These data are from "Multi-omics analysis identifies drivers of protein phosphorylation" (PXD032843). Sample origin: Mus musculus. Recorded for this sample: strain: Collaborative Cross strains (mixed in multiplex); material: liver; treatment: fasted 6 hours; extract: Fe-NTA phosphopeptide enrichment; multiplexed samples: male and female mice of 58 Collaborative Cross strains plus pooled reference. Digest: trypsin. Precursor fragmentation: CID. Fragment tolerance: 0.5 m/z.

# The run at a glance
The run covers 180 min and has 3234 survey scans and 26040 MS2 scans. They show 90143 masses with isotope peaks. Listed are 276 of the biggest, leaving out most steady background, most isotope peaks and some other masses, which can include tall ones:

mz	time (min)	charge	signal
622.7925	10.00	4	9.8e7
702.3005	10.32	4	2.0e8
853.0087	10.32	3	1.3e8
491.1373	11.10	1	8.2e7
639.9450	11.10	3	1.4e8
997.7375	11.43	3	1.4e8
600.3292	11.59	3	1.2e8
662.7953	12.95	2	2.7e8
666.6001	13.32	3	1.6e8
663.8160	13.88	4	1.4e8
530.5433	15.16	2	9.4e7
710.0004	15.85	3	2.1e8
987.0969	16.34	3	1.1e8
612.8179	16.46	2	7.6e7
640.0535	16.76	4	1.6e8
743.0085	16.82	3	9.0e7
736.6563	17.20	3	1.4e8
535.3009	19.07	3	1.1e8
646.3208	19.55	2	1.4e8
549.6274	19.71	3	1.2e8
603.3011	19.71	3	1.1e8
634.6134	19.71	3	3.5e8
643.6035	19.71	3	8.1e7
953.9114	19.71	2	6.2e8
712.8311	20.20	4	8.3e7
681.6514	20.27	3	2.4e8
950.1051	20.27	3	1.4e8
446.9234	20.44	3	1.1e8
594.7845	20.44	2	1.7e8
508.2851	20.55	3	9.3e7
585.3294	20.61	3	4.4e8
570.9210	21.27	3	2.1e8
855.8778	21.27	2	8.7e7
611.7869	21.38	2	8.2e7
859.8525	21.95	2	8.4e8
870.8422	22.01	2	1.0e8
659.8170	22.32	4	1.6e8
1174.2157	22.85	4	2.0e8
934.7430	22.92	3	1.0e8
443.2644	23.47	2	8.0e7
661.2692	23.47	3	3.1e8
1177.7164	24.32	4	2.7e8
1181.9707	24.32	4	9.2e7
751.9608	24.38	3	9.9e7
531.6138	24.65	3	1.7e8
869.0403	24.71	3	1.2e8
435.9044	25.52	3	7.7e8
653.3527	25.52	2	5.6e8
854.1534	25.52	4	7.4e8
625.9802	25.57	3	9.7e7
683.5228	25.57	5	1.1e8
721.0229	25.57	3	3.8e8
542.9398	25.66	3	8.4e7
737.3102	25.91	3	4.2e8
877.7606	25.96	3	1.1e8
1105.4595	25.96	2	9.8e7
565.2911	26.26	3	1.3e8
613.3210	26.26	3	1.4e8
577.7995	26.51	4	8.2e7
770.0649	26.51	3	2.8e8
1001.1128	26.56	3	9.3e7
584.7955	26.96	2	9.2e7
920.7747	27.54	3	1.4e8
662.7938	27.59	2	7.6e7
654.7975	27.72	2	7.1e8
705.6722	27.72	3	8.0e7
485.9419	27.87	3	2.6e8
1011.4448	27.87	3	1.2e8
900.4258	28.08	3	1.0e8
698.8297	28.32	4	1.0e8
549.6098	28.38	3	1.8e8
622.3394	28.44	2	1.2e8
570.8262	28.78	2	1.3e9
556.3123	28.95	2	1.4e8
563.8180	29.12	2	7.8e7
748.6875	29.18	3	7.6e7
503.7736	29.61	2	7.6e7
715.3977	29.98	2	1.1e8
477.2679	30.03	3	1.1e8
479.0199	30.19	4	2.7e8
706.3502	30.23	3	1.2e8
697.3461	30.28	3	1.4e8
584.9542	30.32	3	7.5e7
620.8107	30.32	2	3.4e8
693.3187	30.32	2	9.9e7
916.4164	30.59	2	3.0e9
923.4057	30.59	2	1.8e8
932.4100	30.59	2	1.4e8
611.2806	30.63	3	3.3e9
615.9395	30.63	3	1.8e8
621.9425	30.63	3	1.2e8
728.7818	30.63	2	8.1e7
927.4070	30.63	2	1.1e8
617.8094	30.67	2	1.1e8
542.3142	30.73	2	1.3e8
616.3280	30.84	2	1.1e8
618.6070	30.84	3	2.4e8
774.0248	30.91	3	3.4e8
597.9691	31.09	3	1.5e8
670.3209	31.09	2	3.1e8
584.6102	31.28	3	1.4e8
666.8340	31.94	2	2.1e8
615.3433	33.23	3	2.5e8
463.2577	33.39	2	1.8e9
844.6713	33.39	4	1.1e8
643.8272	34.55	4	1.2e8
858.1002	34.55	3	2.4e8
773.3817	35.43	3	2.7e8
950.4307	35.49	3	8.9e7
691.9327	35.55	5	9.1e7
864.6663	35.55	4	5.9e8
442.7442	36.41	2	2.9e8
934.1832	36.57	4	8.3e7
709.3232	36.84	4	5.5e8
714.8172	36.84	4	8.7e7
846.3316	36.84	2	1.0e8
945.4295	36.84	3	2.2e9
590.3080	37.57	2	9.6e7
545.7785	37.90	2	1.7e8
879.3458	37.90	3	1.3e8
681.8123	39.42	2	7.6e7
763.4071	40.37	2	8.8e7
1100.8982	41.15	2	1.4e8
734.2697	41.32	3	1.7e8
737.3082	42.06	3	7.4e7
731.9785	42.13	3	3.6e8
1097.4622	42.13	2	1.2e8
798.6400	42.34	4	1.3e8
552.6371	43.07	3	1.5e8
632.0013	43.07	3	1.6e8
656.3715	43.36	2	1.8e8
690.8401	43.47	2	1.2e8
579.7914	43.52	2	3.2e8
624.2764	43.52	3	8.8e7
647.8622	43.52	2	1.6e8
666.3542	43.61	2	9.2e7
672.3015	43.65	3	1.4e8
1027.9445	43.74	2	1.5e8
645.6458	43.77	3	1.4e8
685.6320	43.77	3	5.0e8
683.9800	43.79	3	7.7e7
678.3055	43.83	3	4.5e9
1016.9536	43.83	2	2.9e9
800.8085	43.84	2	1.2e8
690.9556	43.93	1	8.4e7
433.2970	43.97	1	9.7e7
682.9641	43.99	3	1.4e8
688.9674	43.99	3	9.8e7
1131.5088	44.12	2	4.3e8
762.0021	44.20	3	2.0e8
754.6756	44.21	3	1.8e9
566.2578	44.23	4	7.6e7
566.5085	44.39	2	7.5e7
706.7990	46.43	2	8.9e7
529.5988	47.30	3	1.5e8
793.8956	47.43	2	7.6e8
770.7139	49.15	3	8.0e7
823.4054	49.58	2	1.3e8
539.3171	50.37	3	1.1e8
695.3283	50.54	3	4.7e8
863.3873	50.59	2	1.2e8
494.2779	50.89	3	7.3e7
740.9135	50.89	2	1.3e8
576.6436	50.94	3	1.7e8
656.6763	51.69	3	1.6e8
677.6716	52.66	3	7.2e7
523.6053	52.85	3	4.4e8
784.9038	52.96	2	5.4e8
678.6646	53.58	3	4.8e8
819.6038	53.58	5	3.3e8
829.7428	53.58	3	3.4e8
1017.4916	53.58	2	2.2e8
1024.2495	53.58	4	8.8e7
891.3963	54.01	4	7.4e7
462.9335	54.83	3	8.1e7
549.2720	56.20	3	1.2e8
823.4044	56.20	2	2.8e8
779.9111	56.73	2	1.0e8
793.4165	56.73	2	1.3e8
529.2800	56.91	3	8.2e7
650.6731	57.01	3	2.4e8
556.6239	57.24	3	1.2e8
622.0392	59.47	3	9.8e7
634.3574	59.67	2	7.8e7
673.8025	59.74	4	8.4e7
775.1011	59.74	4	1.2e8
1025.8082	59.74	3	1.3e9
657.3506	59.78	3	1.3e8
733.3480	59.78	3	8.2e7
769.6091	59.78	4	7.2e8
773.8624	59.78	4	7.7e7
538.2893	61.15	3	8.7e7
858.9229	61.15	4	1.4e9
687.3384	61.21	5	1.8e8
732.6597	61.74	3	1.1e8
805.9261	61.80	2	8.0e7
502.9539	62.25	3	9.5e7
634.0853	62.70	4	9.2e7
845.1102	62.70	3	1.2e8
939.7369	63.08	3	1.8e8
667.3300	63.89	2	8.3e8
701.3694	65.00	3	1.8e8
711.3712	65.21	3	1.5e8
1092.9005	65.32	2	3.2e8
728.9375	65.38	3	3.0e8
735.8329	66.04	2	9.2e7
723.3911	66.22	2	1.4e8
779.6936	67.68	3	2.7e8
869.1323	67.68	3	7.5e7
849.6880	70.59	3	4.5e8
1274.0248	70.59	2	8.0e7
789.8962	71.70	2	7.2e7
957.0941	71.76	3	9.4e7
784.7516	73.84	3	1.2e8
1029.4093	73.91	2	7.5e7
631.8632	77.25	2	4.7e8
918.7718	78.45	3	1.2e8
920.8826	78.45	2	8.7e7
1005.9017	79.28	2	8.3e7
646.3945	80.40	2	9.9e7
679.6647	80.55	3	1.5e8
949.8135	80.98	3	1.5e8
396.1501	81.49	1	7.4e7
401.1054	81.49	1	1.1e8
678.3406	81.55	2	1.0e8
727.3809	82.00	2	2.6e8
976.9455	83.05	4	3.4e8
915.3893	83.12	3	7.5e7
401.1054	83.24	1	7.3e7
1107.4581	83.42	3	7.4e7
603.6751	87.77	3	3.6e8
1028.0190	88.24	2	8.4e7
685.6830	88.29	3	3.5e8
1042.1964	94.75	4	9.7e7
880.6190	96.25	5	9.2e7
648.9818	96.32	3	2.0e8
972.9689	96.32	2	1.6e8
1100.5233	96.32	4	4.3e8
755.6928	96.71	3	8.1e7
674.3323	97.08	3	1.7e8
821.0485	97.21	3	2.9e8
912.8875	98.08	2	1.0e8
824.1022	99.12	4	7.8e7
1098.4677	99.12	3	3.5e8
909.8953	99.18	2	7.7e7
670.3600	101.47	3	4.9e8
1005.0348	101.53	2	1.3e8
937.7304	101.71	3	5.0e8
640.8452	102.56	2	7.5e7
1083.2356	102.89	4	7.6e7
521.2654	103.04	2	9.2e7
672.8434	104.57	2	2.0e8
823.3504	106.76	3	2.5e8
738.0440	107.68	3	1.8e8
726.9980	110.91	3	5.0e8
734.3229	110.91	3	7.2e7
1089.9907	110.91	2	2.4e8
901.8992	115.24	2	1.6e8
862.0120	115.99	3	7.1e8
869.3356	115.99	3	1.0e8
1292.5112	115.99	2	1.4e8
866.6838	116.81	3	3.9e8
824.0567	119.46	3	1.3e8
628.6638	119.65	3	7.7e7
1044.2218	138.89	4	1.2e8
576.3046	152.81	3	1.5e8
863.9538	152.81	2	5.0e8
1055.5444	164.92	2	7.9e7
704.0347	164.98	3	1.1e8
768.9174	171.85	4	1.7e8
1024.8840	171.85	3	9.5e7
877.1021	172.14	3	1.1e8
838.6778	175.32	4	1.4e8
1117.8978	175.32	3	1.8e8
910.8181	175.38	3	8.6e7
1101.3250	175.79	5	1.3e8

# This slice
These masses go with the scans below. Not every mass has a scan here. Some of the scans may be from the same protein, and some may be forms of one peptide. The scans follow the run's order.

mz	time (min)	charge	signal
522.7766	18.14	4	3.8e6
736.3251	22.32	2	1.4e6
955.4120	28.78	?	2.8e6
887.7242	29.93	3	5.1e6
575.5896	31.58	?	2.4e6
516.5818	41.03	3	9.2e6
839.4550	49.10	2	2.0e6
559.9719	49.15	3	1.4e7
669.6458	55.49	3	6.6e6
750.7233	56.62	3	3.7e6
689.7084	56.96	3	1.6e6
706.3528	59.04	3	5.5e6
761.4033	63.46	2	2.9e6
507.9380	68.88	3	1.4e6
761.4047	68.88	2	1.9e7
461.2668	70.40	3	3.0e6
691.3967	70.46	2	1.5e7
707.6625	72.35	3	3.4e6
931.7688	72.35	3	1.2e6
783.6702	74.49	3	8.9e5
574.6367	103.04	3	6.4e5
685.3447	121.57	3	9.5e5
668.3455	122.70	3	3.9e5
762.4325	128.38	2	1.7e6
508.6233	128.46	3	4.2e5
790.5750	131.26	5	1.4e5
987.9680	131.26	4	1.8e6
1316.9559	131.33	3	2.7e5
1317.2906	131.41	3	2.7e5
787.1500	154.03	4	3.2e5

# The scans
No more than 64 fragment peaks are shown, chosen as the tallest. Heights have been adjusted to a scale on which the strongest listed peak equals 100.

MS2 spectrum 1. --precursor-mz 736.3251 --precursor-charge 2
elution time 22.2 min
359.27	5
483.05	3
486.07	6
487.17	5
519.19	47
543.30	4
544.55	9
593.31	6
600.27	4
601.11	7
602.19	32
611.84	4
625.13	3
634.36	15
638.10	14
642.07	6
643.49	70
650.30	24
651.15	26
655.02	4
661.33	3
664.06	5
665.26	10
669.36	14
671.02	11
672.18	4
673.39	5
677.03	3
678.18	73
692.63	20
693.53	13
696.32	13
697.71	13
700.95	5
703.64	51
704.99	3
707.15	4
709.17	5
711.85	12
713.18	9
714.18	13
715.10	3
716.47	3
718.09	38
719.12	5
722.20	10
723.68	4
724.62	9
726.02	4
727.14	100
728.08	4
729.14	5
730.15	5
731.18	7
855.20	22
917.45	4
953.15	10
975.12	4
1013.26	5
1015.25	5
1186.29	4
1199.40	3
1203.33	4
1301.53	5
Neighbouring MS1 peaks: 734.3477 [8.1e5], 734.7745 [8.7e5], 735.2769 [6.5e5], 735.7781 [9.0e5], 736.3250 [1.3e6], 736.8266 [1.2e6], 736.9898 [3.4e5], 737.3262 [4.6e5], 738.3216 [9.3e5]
Peak labels:
* 359.27 = b1+
* 519.19 = y4+
* 634.36 = y5+
* 643.49 = b4-H3PO4+
* 713.18 = a4+ or y6-H2O+
* 714.18 = y6-NH3+
* 715.10 = y6-NH3+ 13C
* 727.14 = parent-H2O++
* 731.18 = y6+
* 855.20 = b6-H3PO4+
* 953.15 = b6+
* 1013.26 = b8-H3PO4+
* 1199.40 = b9-H3PO4+
Sequences that fit: {"(tmt)-ESQS(ph)PDSAWR": "medium", "(tmt)-ES(ph)QSPDSAWR": "very low"}
Too few site-determining ions to place the modification firmly.

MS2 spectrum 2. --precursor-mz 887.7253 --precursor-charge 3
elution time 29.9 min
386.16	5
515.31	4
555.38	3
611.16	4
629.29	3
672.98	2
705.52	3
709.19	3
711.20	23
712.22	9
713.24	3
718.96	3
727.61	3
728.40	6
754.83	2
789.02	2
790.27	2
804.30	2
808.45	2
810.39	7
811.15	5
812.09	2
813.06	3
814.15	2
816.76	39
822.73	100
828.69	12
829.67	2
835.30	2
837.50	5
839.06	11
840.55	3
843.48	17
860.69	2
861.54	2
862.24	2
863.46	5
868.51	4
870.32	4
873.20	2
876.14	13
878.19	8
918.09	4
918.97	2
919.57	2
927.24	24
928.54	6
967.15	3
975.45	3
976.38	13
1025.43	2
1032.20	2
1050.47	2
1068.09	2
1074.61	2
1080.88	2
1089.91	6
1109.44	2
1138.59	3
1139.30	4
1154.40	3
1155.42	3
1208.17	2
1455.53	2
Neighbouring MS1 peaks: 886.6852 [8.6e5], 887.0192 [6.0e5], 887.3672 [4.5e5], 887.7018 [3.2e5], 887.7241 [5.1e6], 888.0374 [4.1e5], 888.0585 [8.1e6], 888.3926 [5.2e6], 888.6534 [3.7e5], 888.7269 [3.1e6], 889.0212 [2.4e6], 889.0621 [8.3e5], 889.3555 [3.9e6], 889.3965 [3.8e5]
Peak labels:
* 386.16 = y3+
* 515.31 = y4+
* 555.38 = b8-H3PO4++
* 629.29 = b4-H3PO4+
* 705.52 = b10-H3PO4++
* 709.19 = b4-H2O+
* 711.20 = y6+
* 712.22 = y6+ 13C
* 810.39 = y7+
* 813.06 = b12-H3PO4++
* 870.32 = y15-H3PO4++
* 927.24 = b14-H3PO4++
* 975.45 = b15-H3PO4++
* 976.38 = b14++
* 1109.44 = b8-H3PO4+
* 1154.40 = y10+
Sequences that fit: {"(tmt)-SRSS(ph)PS(ph)TDHYSQEVPVEPNR": "low", "(tmt)-SRSS(ph)PST(ph)DHYSQEVPVEPNR": "very low", "(tmt)-S(ph)RSSPS(ph)TDHYSQEVPVEPNR": "very low", "(tmt)-SRS(ph)SPS(ph)TDHYSQEVPVEPNR": "very low"}
Too few site-determining ions to place the modification firmly.

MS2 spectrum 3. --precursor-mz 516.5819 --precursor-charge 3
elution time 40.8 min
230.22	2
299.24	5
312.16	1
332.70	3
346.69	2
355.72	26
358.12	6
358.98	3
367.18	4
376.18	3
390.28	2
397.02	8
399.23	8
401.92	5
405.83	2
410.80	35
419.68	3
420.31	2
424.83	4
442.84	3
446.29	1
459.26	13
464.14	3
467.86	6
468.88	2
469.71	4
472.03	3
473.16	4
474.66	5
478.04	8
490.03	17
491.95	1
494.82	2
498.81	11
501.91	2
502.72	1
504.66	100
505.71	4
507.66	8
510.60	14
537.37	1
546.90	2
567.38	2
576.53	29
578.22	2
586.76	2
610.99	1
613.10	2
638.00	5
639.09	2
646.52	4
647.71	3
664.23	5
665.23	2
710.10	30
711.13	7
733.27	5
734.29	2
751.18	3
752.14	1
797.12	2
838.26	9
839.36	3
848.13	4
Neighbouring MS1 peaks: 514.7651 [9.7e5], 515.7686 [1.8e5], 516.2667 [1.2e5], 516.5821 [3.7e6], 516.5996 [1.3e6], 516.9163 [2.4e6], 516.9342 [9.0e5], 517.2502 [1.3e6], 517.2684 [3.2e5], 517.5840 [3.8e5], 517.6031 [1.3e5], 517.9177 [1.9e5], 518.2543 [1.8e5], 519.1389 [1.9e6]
Peak labels:
* 355.72 = y6++
* 399.23 = y7++
* 410.80 = b6-H2O++
* 459.26 = b7-H2O++
* 464.14 = b2+
* 510.60 = parent-H2O+++
* 567.38 = y11-H3PO4++
* 613.10 = y5+
* 664.23 = b4+
* 665.23 = b4+ 13C
* 710.10 = y6+
* 711.13 = y6+ 13C
* 733.27 = b5-H2O+
* 734.29 = b5-H2O+ 13C
* 751.18 = b5+
* 752.14 = b5+ 13C
* 838.26 = b6+
* 839.36 = b6+ 13C
Sequences that fit: {"(tmt)-SFISSSPS(ph)SPSR": "low", "(tmt)-SFISSSPSS(ph)PSR": "low", "(tmt)-SFISSSPSSPS(ph)R": "very low"}
Too few site-determining ions to place the modification firmly.

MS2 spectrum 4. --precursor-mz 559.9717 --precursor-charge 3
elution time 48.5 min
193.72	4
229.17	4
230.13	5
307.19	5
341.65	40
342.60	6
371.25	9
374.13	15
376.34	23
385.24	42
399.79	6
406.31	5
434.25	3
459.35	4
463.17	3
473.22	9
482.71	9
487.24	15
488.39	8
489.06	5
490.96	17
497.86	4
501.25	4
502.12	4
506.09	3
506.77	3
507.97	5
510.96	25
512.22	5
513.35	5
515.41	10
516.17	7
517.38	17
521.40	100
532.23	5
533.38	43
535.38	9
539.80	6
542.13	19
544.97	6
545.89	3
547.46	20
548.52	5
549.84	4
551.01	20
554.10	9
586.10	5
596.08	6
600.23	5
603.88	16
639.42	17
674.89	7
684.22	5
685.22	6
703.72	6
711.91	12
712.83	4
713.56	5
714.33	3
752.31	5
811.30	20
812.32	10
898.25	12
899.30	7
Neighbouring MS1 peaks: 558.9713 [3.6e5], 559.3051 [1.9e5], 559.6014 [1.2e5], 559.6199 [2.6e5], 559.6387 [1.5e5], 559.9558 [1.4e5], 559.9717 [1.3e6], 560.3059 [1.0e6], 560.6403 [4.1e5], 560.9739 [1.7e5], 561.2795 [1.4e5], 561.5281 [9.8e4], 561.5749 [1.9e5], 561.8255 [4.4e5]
Peak labels:
* 341.65 = b4-H3PO4++
* 374.13 = y4+
* 385.24 = b5-H3PO4++
* 406.31 = y8++
* 482.71 = b6++
* 487.24 = y5+
* 490.96 = b7-H3PO4++
* 533.38 = y10++
* 539.80 = b7++
* 547.46 = b8-H3PO4++
* 554.10 = parent-H2O+++
* 600.23 = y6+
* 603.88 = b9-H3PO4++
* 639.42 = b10-H3PO4++
* 674.89 = b11-H3PO4++
* 811.30 = y8+
* 812.32 = y8+ 13C
* 898.25 = y9+
* 899.30 = y9+ 13C
Sequences that fit: {"(tmt)-RVQS(ph)SPNLLAAGR": "fairly high", "(tmt)-RVQSS(ph)PNLLAAGR": "very low"}
Too few site-determining ions to place the modification firmly.

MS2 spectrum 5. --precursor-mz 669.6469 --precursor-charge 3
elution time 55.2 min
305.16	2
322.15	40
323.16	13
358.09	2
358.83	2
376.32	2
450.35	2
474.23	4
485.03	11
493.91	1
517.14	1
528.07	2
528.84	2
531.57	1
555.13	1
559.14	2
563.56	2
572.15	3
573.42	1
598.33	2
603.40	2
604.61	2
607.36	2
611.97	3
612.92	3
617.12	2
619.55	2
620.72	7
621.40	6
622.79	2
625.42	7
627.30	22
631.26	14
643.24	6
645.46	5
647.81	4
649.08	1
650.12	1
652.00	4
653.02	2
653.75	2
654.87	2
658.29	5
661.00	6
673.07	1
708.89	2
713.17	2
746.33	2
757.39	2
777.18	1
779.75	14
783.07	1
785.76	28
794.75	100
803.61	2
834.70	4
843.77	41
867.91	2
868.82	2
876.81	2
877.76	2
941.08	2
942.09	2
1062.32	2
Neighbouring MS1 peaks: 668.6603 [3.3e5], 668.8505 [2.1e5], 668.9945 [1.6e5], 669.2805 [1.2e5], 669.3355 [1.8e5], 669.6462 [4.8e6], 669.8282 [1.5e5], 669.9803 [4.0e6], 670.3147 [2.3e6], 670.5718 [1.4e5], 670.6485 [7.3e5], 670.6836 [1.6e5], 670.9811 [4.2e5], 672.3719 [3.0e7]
Peak labels:
* 305.16 = y2-NH3+
* 322.15 = y2+
* 485.03 = b7-H3PO4++
* 785.76 = b13++
* 794.75 = b14-H3PO4++
* 843.77 = b14++
Sequences that fit: {"(tmt)-SLERPSS(ph)SASMAGDFR": "medium", "(tmt)-SLERPSSS(ph)ASMAGDFR": "very low", "(tmt)-SLERPS(ph)SSASMAGDFR": "very low"}
Too few site-determining ions to place the modification firmly.

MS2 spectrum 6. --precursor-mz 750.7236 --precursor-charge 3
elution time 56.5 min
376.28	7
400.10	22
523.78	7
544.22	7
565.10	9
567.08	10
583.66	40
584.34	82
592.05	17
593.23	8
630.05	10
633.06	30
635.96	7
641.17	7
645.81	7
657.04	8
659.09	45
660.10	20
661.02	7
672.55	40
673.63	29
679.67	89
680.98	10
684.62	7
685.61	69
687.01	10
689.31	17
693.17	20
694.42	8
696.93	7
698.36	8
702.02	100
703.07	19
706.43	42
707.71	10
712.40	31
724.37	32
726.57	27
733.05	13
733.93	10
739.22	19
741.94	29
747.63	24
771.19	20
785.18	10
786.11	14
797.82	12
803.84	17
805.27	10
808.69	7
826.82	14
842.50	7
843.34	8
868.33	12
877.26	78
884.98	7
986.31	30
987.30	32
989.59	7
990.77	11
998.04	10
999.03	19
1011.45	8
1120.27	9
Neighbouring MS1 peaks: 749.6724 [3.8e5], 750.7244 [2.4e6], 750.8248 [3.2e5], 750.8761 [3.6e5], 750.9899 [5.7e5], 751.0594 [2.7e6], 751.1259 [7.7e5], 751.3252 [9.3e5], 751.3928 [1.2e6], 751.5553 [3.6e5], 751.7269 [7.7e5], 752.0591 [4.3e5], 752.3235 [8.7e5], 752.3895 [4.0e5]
Peak labels:
* 400.10 = y3+
* 544.22 = b3+
* 567.08 = y4+
* 583.66 = y8-H3PO4++
* 633.06 = y8++
* 659.09 = b4+
* 660.10 = b4+ 13C
* 672.55 = b8++
* 680.98 = y5+
* 785.18 = b10++
* 842.50 = b11++
* 843.34 = a6+
* 877.26 = b12-H3PO4++
* 986.31 = b7+
* 989.59 = b14-H3PO4++
Sequences that fit: {"(tmt)-NTVDIVDK(tmt)PENS(ph)PQR": "medium"}

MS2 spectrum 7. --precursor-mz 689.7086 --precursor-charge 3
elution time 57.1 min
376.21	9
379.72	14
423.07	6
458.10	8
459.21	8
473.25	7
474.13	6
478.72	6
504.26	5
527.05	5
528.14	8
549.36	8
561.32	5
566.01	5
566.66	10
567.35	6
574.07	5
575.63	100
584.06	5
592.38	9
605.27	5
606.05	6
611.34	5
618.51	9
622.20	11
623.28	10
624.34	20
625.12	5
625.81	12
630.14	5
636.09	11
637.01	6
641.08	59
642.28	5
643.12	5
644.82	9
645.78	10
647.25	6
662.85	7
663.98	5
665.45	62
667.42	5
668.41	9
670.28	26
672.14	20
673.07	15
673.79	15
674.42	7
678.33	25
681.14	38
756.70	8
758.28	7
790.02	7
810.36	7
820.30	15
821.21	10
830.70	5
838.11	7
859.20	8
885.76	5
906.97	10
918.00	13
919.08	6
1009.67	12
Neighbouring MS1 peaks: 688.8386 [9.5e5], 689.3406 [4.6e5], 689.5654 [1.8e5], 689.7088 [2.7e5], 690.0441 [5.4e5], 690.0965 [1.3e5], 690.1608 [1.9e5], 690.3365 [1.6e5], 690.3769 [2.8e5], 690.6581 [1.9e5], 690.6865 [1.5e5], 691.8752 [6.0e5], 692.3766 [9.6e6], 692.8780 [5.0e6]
Peak labels:
* 458.10 = b2+
* 575.63 = y10++
* 622.20 = y5+
* 624.34 = b4-H3PO4+
* 673.79 = b10++ or y12++
* 820.30 = b13++ or b6-H3PO4+
Sequences that fit: {"(tmt)-EVPS(ph)PVPPPHVPPRPR": "high"}

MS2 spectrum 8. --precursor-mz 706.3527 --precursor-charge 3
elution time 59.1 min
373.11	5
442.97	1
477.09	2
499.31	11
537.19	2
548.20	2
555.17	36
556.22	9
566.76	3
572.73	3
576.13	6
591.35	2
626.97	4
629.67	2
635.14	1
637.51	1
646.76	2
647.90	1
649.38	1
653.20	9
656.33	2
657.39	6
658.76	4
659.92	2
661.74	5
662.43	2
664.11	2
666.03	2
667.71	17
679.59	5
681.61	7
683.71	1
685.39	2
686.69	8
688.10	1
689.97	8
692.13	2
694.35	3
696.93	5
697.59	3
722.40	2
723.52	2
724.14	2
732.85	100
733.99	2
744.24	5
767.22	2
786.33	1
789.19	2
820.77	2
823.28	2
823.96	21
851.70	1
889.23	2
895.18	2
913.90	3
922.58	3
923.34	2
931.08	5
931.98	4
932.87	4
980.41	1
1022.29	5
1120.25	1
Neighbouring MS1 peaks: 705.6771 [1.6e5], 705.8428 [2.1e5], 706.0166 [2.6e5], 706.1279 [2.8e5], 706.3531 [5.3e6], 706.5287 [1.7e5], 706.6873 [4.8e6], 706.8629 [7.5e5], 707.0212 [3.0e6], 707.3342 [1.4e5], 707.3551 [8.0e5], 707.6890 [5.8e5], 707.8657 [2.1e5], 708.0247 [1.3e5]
Peak labels:
* 373.11 = y3+
* 477.09 = b2+
* 499.31 = b7++
* 555.17 = y5-H3PO4+
* 556.22 = y5-H3PO4+ 13C
* 576.13 = b3+
* 626.97 = b10++
* 653.20 = y5+
* 722.40 = y14-H3PO4++
* 732.85 = b12++
* 744.24 = b5+
* 823.96 = b14-H3PO4++
Sequences that fit: {"(tmt)-SC(cam)VPAPRPSAPDLS(ph)PTR": "high"}

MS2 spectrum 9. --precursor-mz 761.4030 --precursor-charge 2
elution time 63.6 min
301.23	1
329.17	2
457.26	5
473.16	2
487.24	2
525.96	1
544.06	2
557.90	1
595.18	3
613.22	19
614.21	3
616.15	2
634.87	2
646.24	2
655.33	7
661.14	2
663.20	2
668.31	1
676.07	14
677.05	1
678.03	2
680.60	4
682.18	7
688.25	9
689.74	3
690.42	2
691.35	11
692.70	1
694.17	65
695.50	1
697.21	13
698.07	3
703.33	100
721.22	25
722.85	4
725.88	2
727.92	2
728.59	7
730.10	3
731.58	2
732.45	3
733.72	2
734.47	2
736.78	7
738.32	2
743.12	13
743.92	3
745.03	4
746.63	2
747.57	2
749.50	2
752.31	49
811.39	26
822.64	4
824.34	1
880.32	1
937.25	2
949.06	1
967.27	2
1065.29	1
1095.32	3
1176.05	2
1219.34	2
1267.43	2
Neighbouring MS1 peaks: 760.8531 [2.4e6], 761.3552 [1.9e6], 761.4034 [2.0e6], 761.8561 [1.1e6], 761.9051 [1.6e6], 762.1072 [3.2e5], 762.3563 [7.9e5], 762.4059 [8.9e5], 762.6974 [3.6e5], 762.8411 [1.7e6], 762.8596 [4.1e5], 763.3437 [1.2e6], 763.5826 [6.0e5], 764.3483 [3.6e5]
Peak labels:
* 329.17 = b1+
* 457.26 = b2+
* 613.22 = b4-H3PO4+
* 614.21 = b4-H3PO4+ 13C
* 694.17 = b4-NH3+
* 697.21 = y7-NH3+
* 698.07 = y7-NH3+ 13C
* 752.31 = parent-H2O++
* 811.39 = y8+
Sequences that fit: {"(tmt)-VQSS(ph)PNLLAAGR": "fairly high"}

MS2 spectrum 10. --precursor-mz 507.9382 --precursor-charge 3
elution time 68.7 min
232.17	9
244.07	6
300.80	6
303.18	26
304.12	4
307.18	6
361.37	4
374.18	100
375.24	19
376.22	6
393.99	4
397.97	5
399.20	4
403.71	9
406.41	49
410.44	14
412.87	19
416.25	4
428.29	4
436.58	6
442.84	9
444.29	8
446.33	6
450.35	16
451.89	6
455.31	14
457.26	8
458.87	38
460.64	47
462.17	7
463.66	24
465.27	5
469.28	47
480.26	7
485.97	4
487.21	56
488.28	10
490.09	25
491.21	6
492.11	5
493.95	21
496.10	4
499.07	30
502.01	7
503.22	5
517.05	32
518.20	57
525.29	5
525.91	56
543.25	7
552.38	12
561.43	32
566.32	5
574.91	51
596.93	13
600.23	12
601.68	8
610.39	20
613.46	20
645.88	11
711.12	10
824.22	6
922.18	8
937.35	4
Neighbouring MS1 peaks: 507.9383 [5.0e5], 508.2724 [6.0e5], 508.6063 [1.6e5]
Relative to scan 4, the neutral mass is about 156.10 Da lighter. Shared peaks include scan 4's y4+, y5+, y6+ and y8++.
Peak labels:
* 232.17 = y2+
* 300.80 = y6++
* 303.18 = y3+
* 374.18 = y4+
* 375.24 = y4+ 13C
* 406.41 = y8++
* 412.87 = b6-H3PO4++
* 457.26 = b2+
* 469.28 = y5-H2O+ or b7-H3PO4++
* 487.21 = y5+
* 488.28 = y5+ 13C
* 490.09 = y9++
* 518.20 = b7++
* 525.91 = b8-H3PO4++
* 561.43 = b9-H3PO4++
* 574.91 = b8++
* 596.93 = b10-H3PO4++
* 600.23 = y6+
* 610.39 = b9++
* 613.46 = b4-H3PO4+
* 645.88 = b10++
* 711.12 = b4+
Sequences that fit: {"(tmt)-VQSS(ph)PNLLAAGR": "fairly high", "(tmt)-VQS(ph)SPNLLAAGR": "very low"}
Too few site-determining ions to place the modification firmly.

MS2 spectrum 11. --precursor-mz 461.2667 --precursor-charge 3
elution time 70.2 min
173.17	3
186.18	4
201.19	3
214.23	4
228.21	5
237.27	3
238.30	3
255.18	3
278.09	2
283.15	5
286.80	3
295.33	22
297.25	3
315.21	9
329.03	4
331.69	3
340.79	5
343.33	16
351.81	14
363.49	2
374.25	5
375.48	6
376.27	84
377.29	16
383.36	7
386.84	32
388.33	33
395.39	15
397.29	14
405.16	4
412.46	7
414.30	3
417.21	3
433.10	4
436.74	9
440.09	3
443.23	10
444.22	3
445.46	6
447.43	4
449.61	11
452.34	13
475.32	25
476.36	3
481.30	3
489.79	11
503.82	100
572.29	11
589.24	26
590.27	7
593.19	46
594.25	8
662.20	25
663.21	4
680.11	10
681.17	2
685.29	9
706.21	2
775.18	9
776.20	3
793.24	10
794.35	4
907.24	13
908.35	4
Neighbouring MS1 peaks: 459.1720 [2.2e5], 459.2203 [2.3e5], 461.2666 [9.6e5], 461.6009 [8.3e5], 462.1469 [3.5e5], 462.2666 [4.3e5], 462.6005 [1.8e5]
Peak labels:
* 295.33 = y3++
* 351.81 = y4++
* 376.27 = y1+
* 377.29 = y1+ 13C
* 388.33 = b5-H2O++
* 395.39 = y5++
* 397.29 = b5++
* 405.16 = b6-H3PO4++
* 475.32 = y2+
* 476.36 = y2+ 13C
* 503.82 = b7++
* 572.29 = y3-NH3+
* 589.24 = y3+
* 590.27 = y3+ 13C
* 593.19 = b3+
* 594.25 = b3+ 13C
* 662.20 = b4-H2O+
* 663.21 = b4-H2O+ 13C
* 680.11 = b4+
* 681.17 = b4+ 13C
* 685.29 = y4-NH3+
* 793.24 = b5+
* 794.35 = b5+ 13C
* 907.24 = b6+
Sequences that fit: {"(tmt)-S(ph)PVSINVK(tmt)": "high"}

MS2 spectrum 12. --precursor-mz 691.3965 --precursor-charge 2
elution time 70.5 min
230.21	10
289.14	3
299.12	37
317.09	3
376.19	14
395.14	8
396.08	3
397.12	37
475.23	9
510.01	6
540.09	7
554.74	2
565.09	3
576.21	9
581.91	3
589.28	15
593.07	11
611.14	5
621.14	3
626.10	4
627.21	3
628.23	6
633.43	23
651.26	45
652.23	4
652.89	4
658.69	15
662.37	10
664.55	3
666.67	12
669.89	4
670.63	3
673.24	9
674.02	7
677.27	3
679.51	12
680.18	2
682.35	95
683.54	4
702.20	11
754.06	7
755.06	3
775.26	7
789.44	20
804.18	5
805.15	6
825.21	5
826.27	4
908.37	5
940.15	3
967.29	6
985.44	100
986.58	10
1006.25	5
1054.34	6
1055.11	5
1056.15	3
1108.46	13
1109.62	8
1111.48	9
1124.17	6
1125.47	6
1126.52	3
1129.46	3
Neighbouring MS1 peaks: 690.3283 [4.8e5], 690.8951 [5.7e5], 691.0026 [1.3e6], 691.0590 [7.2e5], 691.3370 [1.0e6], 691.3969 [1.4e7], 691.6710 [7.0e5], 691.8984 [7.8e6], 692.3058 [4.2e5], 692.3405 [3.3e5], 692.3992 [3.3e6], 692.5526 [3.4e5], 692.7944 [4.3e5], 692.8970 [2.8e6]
Same neutral mass as scan 11, in a different charge state and at about the same time. Shared peaks include scan 11's b3+, b4+, y1+, y2+, y3+ and y5++.
Peak labels:
* 376.19 = y1+
* 395.14 = y5++
* 397.12 = b1+
* 475.23 = y2+
* 576.21 = b3-NH3+
* 589.28 = y3+
* 593.07 = b3+
* 680.18 = b4+
* 682.35 = parent-H2O++
* 702.20 = y4+
* 775.26 = b5-H2O+
* 789.44 = y5+
* 908.37 = b7-H3PO4+
* 985.44 = y7+
* 986.58 = y7+ 13C
Sequences that fit: {"(tmt)-S(ph)PVSINVK(tmt)": "high"}

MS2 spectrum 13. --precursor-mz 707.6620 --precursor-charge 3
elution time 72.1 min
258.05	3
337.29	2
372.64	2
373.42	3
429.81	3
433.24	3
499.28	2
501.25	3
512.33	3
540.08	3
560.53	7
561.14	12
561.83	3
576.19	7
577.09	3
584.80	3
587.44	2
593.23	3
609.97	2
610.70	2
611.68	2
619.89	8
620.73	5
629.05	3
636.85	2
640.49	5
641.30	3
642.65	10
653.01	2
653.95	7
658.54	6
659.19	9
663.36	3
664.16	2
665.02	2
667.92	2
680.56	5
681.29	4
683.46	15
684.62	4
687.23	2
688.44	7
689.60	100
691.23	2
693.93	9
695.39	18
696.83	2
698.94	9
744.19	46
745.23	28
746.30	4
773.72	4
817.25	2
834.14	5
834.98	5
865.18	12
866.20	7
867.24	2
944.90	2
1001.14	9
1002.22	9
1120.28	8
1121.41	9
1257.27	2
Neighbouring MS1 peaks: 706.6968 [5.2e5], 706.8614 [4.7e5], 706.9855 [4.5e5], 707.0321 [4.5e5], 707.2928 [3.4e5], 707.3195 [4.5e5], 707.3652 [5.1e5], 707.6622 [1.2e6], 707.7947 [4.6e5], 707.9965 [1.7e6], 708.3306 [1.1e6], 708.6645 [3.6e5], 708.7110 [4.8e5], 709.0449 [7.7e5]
Peak labels:
* 258.05 = y2-H2O+
* 540.08 = y4+
* 561.14 = y10++
* 576.19 = b3+
* 577.09 = b3+ 13C
* 593.23 = b9++
* 653.01 = y5+
* 689.60 = y12++
* 744.19 = b5+
* 745.23 = b5+ 13C
* 865.18 = y7+
* 866.20 = y7+ 13C
* 1001.14 = b7+
* 1120.28 = y10+
Sequences that fit: {"(tmt)-SC(cam)VPAPC(cam)PSAPDLS(ph)PTR": "medium", "(tmt)-SC(cam)VPAPC(cam)PSAPDLSPT(ph)R": "very low"}
Too few site-determining ions to place the modification firmly.

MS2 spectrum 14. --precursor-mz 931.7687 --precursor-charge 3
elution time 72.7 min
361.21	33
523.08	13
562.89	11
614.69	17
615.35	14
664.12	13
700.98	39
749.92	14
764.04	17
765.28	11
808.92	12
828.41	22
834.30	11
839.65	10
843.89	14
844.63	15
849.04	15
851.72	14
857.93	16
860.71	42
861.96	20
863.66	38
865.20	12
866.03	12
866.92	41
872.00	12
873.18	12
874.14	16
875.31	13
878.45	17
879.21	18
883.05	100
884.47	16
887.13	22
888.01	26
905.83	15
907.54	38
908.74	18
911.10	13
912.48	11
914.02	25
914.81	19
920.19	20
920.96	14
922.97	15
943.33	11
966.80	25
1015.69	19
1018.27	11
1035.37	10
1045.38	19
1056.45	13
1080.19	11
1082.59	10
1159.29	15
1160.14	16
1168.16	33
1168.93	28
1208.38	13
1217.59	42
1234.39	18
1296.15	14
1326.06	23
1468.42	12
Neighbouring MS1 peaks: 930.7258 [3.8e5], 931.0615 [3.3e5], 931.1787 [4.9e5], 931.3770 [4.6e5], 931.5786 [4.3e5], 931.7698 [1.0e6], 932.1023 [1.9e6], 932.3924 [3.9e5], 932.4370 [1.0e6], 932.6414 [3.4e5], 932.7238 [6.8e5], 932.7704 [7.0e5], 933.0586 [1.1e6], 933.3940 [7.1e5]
Peak labels:
* 361.21 = y2+
* 523.08 = b6-H3PO4++
* 664.12 = b8++
* 700.98 = b10-H3PO4++
* 749.92 = b10++
* 808.92 = b12-H3PO4++
* 844.63 = b13-H3PO4++ or b4-H3PO4+
* 849.04 = b12-H2O++
* 857.93 = b12++
* 879.21 = y7+
* 884.47 = b13-H2O++
* 966.80 = b15-H3PO4++
* 1015.69 = b15++
* 1168.16 = b19-H3PO4++
* 1208.38 = y10+
Sequences that fit: {"(tmt)-SK(tmt)S(ph)TVTLAGDSEAEDC(cam)AGDWR": "low", "(tmt)-SK(tmt)STVT(ph)LAGDSEAEDC(cam)AGDWR": "very low", "(tmt)-SK(tmt)ST(ph)VTLAGDSEAEDC(cam)AGDWR": "very low", "(tmt)-S(ph)K(tmt)STVTLAGDSEAEDC(cam)AGDWR": "very low"}
Too few site-determining ions to place the modification firmly.

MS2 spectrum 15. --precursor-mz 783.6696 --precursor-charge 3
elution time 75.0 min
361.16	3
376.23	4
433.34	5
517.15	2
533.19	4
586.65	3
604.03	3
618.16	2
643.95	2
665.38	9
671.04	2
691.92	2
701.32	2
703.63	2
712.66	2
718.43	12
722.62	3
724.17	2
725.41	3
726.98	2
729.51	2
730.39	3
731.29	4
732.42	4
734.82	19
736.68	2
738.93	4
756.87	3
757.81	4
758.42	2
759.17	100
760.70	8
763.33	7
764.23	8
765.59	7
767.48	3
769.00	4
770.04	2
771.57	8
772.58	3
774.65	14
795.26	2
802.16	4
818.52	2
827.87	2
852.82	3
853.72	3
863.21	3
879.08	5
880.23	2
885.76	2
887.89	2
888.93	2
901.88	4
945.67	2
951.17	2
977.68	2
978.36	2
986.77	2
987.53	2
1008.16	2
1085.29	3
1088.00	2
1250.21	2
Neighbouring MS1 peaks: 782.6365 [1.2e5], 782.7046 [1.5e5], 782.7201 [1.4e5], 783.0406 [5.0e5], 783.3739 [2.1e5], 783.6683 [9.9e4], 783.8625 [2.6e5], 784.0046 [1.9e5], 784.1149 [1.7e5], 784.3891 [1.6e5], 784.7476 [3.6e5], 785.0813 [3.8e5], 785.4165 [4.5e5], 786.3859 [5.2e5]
Peak labels:
* 361.16 = y2+
* 517.15 = b3+
* 533.19 = y4+
* 586.65 = b10-H3PO4++
* 604.03 = y5+
* 731.29 = b5+
* 760.70 = y14-H3PO4++
* 764.23 = y6+
* 774.65 = y13++
* 802.16 = b6+
* 879.08 = y7+
* 880.23 = y7+ 13C
* 1008.16 = y8+
* 1088.00 = b18++
Sequences that fit: {"(tmt)-STVTLAGDS(ph)EAEDC(cam)AGDWR": "high"}

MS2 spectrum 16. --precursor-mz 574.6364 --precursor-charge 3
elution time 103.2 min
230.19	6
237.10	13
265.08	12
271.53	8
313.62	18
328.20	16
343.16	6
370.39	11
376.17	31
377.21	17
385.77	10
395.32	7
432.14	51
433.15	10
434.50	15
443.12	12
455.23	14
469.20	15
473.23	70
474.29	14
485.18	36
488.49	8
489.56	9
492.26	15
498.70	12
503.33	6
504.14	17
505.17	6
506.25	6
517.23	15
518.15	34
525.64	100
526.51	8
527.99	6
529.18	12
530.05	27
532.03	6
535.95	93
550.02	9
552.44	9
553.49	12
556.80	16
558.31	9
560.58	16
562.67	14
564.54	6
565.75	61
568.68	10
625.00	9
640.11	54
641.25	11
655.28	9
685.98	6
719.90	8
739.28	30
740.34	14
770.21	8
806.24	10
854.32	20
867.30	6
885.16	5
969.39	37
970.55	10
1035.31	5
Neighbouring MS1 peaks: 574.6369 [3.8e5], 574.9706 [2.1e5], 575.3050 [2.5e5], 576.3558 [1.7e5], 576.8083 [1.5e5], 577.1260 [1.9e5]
Peak labels:
* 237.10 = y2++
* 271.53 = y3-H3PO4++
* 328.20 = y4-H3PO4++
* 370.39 = b5++
* 376.17 = y1+
* 385.77 = y5-H3PO4++
* 432.14 = b2+
* 433.15 = b2+ 13C
* 434.50 = y5++
* 443.12 = y6-H3PO4++
* 455.23 = y2-H2O+
* 473.23 = y2+
* 474.29 = y2+ 13C
* 485.18 = b7++
* 492.26 = y6++
* 529.18 = b3+
* 568.68 = parent-H2O+++
* 625.00 = b10-H3PO4++ or b9++
* 640.11 = y3+
* 641.25 = y3+ 13C
* 655.28 = y4-H3PO4+
* 739.28 = b5+
* 740.34 = b5+ 13C
* 854.32 = b6+
* 969.39 = b7+
* 970.55 = b7+ 13C
Sequences that fit: {"(tmt)-MAPPIDDLS(ph)PK(tmt)": "high"}

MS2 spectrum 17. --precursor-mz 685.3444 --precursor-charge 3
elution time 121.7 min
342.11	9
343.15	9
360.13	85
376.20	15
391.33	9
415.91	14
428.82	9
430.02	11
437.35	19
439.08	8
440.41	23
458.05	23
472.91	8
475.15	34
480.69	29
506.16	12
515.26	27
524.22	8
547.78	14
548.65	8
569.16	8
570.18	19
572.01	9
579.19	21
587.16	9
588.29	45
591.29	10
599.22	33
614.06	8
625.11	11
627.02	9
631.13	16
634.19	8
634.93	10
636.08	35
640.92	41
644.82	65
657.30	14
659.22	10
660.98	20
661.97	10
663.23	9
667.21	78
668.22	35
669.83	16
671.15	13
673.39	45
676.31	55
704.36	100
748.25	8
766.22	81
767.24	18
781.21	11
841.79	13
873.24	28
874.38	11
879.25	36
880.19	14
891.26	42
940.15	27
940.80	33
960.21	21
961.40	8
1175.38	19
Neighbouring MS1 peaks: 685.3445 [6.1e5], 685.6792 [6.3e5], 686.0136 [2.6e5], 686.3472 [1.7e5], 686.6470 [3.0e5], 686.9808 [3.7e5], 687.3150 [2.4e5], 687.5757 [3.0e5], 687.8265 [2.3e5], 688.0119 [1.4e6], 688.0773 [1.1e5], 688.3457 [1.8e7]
Peak labels:
* 440.41 = y7++
* 515.26 = b7-H2O++
* 524.22 = b7++
* 547.78 = y9++
* 579.19 = b8-H2O++
* 588.29 = b8++
* 591.29 = y10++
* 599.22 = y5+
* 644.82 = b9++
* 659.22 = a4+
* 748.25 = y6-H2O+
* 766.22 = y6+
* 767.24 = y6+ 13C
* 841.79 = b13-H3PO4++
* 873.24 = b5+
* 874.38 = b5+ 13C
* 879.25 = y7+
* 880.19 = y7+ 13C
* 891.26 = b13++ or b14-H3PO4++
* 940.80 = b14++
* 1175.38 = b8+
Sequences that fit: {"(tmt)-TLNEWSSQIS(ph)PDLVR": "fairly high"}

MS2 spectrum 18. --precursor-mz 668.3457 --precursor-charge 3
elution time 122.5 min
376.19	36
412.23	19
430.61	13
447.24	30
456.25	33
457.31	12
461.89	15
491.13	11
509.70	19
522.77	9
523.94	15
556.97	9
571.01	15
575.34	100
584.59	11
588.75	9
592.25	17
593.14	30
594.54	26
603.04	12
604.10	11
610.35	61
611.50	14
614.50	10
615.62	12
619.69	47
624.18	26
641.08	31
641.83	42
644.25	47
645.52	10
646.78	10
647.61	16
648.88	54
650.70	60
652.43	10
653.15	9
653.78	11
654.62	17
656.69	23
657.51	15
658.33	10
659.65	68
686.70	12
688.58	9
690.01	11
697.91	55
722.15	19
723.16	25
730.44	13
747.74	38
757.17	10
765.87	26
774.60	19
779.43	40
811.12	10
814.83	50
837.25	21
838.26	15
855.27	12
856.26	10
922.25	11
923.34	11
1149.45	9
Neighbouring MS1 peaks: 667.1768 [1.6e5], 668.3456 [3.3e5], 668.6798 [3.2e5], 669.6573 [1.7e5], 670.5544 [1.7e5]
Peak labels:
* 412.23 = b2-H3PO4+
* 456.25 = y4+
* 457.31 = y4+ 13C
* 461.89 = y8++
* 592.25 = b9-H3PO4++
* 593.14 = y5+
* 610.35 = b4-H3PO4+
* 611.50 = b4-H3PO4+ 13C
* 641.08 = b9++
* 747.74 = y13++
* 774.60 = b11++
* 855.27 = b5+
Sequences that fit: {"(tmt)-LS(ph)PTFPESIEHPLAR": "fairly high", "(tmt)-LSPT(ph)FPESIEHPLAR": "very low"}
Too few site-determining ions to place the modification firmly.

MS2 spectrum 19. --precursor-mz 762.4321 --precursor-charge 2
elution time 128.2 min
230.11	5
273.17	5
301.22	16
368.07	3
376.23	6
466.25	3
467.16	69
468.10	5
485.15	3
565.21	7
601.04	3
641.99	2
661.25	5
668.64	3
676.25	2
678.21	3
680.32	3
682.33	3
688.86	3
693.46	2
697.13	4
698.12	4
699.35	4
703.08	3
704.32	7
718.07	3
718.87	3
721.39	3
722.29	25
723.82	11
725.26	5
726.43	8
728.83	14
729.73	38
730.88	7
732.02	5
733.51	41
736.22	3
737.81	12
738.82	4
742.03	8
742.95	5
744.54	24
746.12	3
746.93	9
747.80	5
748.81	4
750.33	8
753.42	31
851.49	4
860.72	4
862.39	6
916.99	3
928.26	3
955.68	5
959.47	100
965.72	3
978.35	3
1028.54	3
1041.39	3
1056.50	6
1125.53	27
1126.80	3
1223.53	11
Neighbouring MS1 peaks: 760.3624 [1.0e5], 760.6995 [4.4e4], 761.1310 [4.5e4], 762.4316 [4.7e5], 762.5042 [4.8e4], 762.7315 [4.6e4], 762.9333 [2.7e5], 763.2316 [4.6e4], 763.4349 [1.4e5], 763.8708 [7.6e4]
Peak labels:
* 273.17 = a1+
* 301.22 = b1+
* 368.07 = y3-NH3+
* 467.16 = b3-H3PO4+
* 468.10 = b3-H3PO4+ 13C
* 565.21 = b3+
* 661.25 = b5-H3PO4+
* 753.42 = parent-H2O++
* 862.39 = y8+
* 959.47 = y9+
* 1028.54 = y10-H3PO4+
* 1041.39 = b9-H3PO4+
* 1125.53 = y11-H3PO4+
* 1223.53 = y11+
Sequences that fit: {"(tmt)-APS(ph)PPPLGLPLR": "high"}

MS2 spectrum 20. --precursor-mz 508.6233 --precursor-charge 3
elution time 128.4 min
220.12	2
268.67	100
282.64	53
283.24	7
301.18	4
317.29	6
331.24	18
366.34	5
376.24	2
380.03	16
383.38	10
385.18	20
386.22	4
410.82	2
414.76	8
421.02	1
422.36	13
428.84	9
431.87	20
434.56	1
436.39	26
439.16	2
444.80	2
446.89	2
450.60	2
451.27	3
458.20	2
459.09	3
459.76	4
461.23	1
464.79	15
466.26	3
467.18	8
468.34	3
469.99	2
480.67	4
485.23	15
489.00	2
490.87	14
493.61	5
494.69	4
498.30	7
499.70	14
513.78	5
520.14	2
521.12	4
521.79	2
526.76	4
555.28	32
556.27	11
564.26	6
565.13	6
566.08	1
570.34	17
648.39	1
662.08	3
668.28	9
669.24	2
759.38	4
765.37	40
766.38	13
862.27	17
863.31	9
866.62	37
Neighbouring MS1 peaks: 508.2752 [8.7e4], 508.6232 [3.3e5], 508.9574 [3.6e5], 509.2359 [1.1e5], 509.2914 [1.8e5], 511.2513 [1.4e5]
Peak labels:
* 301.18 = b1+
* 383.38 = y7++
* 385.18 = y3+
* 386.22 = y3+ 13C
* 428.84 = b6++
* 431.87 = y8++
* 436.39 = b7-H3PO4++
* 464.79 = b8-H3PO4++
* 467.18 = b3-H3PO4+
* 468.34 = b3-H3PO4+ 13C
* 485.23 = b7++
* 498.30 = y4+
* 513.78 = b8++
* 521.12 = b9-H3PO4++
* 555.28 = y5+
* 556.27 = y5+ 13C
* 564.26 = b4-H3PO4+
* 565.13 = b3+
* 566.08 = b3+ 13C
* 570.34 = b9++
* 662.08 = b4+
* 668.28 = y6+
* 669.24 = y6+ 13C
* 759.38 = b5+
* 765.37 = y7+
* 766.38 = y7+ 13C
Sequences that fit: {"(tmt)-APS(ph)PPPLGLPLR": "high"}

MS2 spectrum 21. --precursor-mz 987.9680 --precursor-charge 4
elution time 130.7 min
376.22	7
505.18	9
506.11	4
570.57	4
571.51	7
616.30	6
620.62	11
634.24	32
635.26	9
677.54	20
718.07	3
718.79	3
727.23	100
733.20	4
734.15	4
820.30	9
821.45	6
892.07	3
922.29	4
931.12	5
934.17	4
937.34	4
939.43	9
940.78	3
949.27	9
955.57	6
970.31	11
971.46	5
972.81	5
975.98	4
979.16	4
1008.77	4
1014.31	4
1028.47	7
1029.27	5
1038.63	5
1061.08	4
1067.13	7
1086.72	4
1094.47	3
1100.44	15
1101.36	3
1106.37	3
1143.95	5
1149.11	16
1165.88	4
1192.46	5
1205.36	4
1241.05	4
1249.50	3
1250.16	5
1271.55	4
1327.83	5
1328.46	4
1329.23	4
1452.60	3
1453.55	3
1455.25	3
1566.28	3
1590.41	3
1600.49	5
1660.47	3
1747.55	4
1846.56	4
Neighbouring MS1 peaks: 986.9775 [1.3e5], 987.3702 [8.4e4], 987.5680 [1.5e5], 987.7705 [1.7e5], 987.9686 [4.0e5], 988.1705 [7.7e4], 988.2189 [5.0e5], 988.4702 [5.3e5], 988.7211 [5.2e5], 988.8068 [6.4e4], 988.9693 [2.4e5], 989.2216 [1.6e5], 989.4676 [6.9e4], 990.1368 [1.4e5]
Peak labels:
* 376.22 = y1+
* 505.18 = y2+
* 616.30 = y3-H2O+
* 620.62 = b9++
* 634.24 = y3+
* 635.26 = y3+ 13C
* 677.54 = b10++
* 727.23 = b11++
* 733.20 = y4+
* 820.30 = y5+
* 937.34 = b6-NH3+
* 1028.47 = b16++
* 1452.60 = b11+
Sequences that fit: {"(tmt)-HAC(cam)NNQGEVNVPS(ph)PELDC(cam)PLLSETSASVEEK(tmt)": "fairly high"}

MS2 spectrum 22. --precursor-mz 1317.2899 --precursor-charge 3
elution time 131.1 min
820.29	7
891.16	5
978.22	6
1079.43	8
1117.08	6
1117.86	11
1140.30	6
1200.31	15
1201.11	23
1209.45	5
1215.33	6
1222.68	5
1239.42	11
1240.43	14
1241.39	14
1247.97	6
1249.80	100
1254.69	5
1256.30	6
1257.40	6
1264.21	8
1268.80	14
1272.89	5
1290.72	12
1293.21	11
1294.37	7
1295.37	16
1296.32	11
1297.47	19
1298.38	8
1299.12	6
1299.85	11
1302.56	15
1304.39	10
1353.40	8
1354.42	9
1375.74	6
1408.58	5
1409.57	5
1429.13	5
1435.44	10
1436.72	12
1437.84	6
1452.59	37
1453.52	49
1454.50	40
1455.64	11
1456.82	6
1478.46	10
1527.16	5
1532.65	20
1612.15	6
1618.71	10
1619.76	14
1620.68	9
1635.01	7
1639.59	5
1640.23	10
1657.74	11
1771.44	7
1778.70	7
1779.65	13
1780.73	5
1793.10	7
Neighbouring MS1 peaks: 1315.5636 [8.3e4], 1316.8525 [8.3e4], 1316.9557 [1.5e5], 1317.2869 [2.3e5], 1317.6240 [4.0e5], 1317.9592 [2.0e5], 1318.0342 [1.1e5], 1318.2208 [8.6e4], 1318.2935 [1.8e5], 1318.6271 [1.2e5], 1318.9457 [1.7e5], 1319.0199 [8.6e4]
Peak labels:
* 820.29 = y5+
* 1079.43 = y8+
* 1140.30 = b8+
* 1200.31 = y19++ or y20-H3PO4++
* 1239.42 = b9+
* 1249.80 = y21-H3PO4++
* 1295.37 = y10+
* 1296.32 = y10+ 13C
* 1353.40 = b10+
* 1408.58 = y11+
* 1409.57 = y11+ 13C
* 1435.44 = b23++ or b11-NH3+
* 1452.59 = b11+
* 1532.65 = b12-NH3+
* 1618.71 = y13+ or b13-H3PO4+
* 1619.76 = y27++
Sequences that fit: {"(tmt)-HAC(cam)NNQGEVNVPS(ph)PELDC(cam)PLLSETSASVEEK(tmt) at M+1": "medium", "(tmt)-HAC(cam)NNQGEVN(deam)VPS(ph)PELDC(cam)PLLSETSASVEEK(tmt)": "very low", "(tmt)-HAC(cam)NN(deam)QGEVNVPS(ph)PELDC(cam)PLLSETSASVEEK(tmt)": "very low", "(tmt)-HAC(cam)N(deam)NQGEVNVPS(ph)PELDC(cam)PLLSETSASVEEK(tmt)": "very low"}
The 1 Da shift has two readings: isotope or deamidation.

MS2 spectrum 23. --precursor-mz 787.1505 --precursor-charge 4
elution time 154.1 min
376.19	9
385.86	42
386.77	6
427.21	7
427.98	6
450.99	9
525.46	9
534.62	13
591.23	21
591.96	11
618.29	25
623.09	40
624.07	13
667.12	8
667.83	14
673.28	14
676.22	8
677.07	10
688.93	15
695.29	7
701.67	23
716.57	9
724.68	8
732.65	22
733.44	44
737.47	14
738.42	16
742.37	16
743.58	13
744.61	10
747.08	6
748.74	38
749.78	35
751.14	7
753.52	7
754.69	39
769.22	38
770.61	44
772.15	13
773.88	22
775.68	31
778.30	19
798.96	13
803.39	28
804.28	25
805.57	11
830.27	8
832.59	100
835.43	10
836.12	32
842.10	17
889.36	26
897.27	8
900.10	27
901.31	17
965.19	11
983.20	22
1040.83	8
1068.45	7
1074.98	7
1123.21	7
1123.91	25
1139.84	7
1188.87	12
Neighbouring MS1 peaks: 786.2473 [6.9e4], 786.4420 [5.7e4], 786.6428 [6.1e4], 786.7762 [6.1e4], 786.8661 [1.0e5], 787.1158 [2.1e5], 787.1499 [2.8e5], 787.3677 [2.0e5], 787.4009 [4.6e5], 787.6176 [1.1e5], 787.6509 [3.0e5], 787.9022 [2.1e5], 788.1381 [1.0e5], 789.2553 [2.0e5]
Peak labels:
* 618.29 = y9++
* 623.09 = y5+
* 624.07 = y5+ 13C
* 742.37 = b5+
* 770.61 = b14++
* 775.68 = y11++
* 798.96 = b15++
* 832.59 = y13++
* 889.36 = y14++
* 983.20 = y16++
* 1068.45 = b9+
* 1123.91 = y19++
Sequences that fit: {"(tmt)-GLNLDGTPALSTLGGFS(ph)PASK(tmt)PSS(ph)PR": "medium", "(tmt)-GLNLDGTPALSTLGGFS(ph)PASK(tmt)PS(ph)SPR": "very low"}
Too few site-determining ions to place the modification firmly.

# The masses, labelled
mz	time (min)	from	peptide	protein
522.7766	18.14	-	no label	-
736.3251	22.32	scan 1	(tmt)-ESQS(ph)PDSAWR (site uncertain)	Sorbs2 (or a close relative)
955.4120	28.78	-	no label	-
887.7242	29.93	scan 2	(tmt)-SRSS(ph)PS(ph)TDHYSQEVPVEPNR (only a guess)	Shroom2, if the peptide is right
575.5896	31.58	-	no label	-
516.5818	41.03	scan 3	(tmt)-SFISSSPS(ph)SPSR (site uncertain)	Sorbs2 (or a close relative)
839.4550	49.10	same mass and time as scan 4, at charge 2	(tmt)-RVQS(ph)SPNLLAAGR (site uncertain)	Sorbs2 (or a close relative)
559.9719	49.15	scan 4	(tmt)-RVQS(ph)SPNLLAAGR (site uncertain)	Sorbs2 (or a close relative)
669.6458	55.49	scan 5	(tmt)-SLERPSS(ph)SASMAGDFR (site uncertain)	Sorbs2 (or a close relative)
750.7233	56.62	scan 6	(tmt)-NTVDIVDK(tmt)PENS(ph)PQR (uncertain)	Phf3, if the peptide is right
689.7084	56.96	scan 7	(tmt)-EVPS(ph)PVPPPHVPPRPR	Sorbs2 (or a close relative)
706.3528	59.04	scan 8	(tmt)-SC(cam)VPAPRPSAPDLS(ph)PTR	Sorbs2 (or a close relative)
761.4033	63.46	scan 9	(tmt)-VQSS(ph)PNLLAAGR	Sorbs2 (or a close relative)
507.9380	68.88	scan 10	(tmt)-VQSS(ph)PNLLAAGR (site uncertain)	Sorbs2 (or a close relative)
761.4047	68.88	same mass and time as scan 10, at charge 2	(tmt)-VQSS(ph)PNLLAAGR (site uncertain)	Sorbs2 (or a close relative)
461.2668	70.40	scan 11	(tmt)-S(ph)PVSINVK(tmt)	Ccnl1
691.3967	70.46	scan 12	(tmt)-S(ph)PVSINVK(tmt)	Ccnl1
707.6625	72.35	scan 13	(tmt)-SC(cam)VPAPC(cam)PSAPDLS(ph)PTR (site uncertain)	a variant or close relative of Sorbs2
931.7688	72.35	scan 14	(tmt)-SK(tmt)S(ph)TVTLAGDSEAEDC(cam)AGDWR (site uncertain)	Shroom2
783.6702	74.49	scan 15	(tmt)-STVTLAGDS(ph)EAEDC(cam)AGDWR	Shroom2
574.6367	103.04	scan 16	(tmt)-MAPPIDDLS(ph)PK(tmt)	Phf3
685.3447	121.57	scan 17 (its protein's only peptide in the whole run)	(tmt)-TLNEWSSQIS(ph)PDLVR	Gclm (rests on one peptide)
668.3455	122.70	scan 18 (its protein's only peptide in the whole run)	(tmt)-LS(ph)PTFPESIEHPLAR (site uncertain)	Mex3c (rests on one peptide)
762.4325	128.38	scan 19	(tmt)-APS(ph)PPPLGLPLR	Shroom2
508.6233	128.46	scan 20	(tmt)-APS(ph)PPPLGLPLR	Shroom2
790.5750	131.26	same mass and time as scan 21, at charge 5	(tmt)-HAC(cam)NNQGEVNVPS(ph)PELDC(cam)PLLSETSASVEEK(tmt)	Phf3
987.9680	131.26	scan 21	(tmt)-HAC(cam)NNQGEVNVPS(ph)PELDC(cam)PLLSETSASVEEK(tmt)	Phf3
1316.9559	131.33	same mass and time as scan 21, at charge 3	(tmt)-HAC(cam)NNQGEVNVPS(ph)PELDC(cam)PLLSETSASVEEK(tmt)	Phf3
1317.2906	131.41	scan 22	(tmt)-HAC(cam)NNQGEVNVPS(ph)PELDC(cam)PLLSETSASVEEK(tmt) at M+1 (uncertain)	Phf3
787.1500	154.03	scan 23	(tmt)-GLNLDGTPALSTLGGFS(ph)PASK(tmt)PSS(ph)PR (site uncertain)	Ccnl1

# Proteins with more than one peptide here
- Scans 1, 3, 4, 5, 7, 8, 9, 10 and 13: 8 peptides of Isoform 2 of Sorbin and SH3 domain-containing protein 2 (Sorbs2, Q3UTJ2-2) or of its close relatives.
- Scans 11, 12 and 23: 2 peptides of Cyclin-L1 (Ccnl1, Q52KE7). These scans cover residues 325-350 and 358-365 of its 532 residues.
- Scans 14, 15, 19 and 20: 3 peptides of Protein Shroom2 (Shroom2, A2ALU4). These scans cover residues 316-327 and 666-686 of its 1481 residues. Scan 2 may belong here too.
- Scans 16, 21 and 22: 2 peptides of PHD finger protein 3 (Phf3, B2RQG2). These scans cover residues 237-267 and 1104-1114 of its 2025 residues. Scan 6 may belong here too.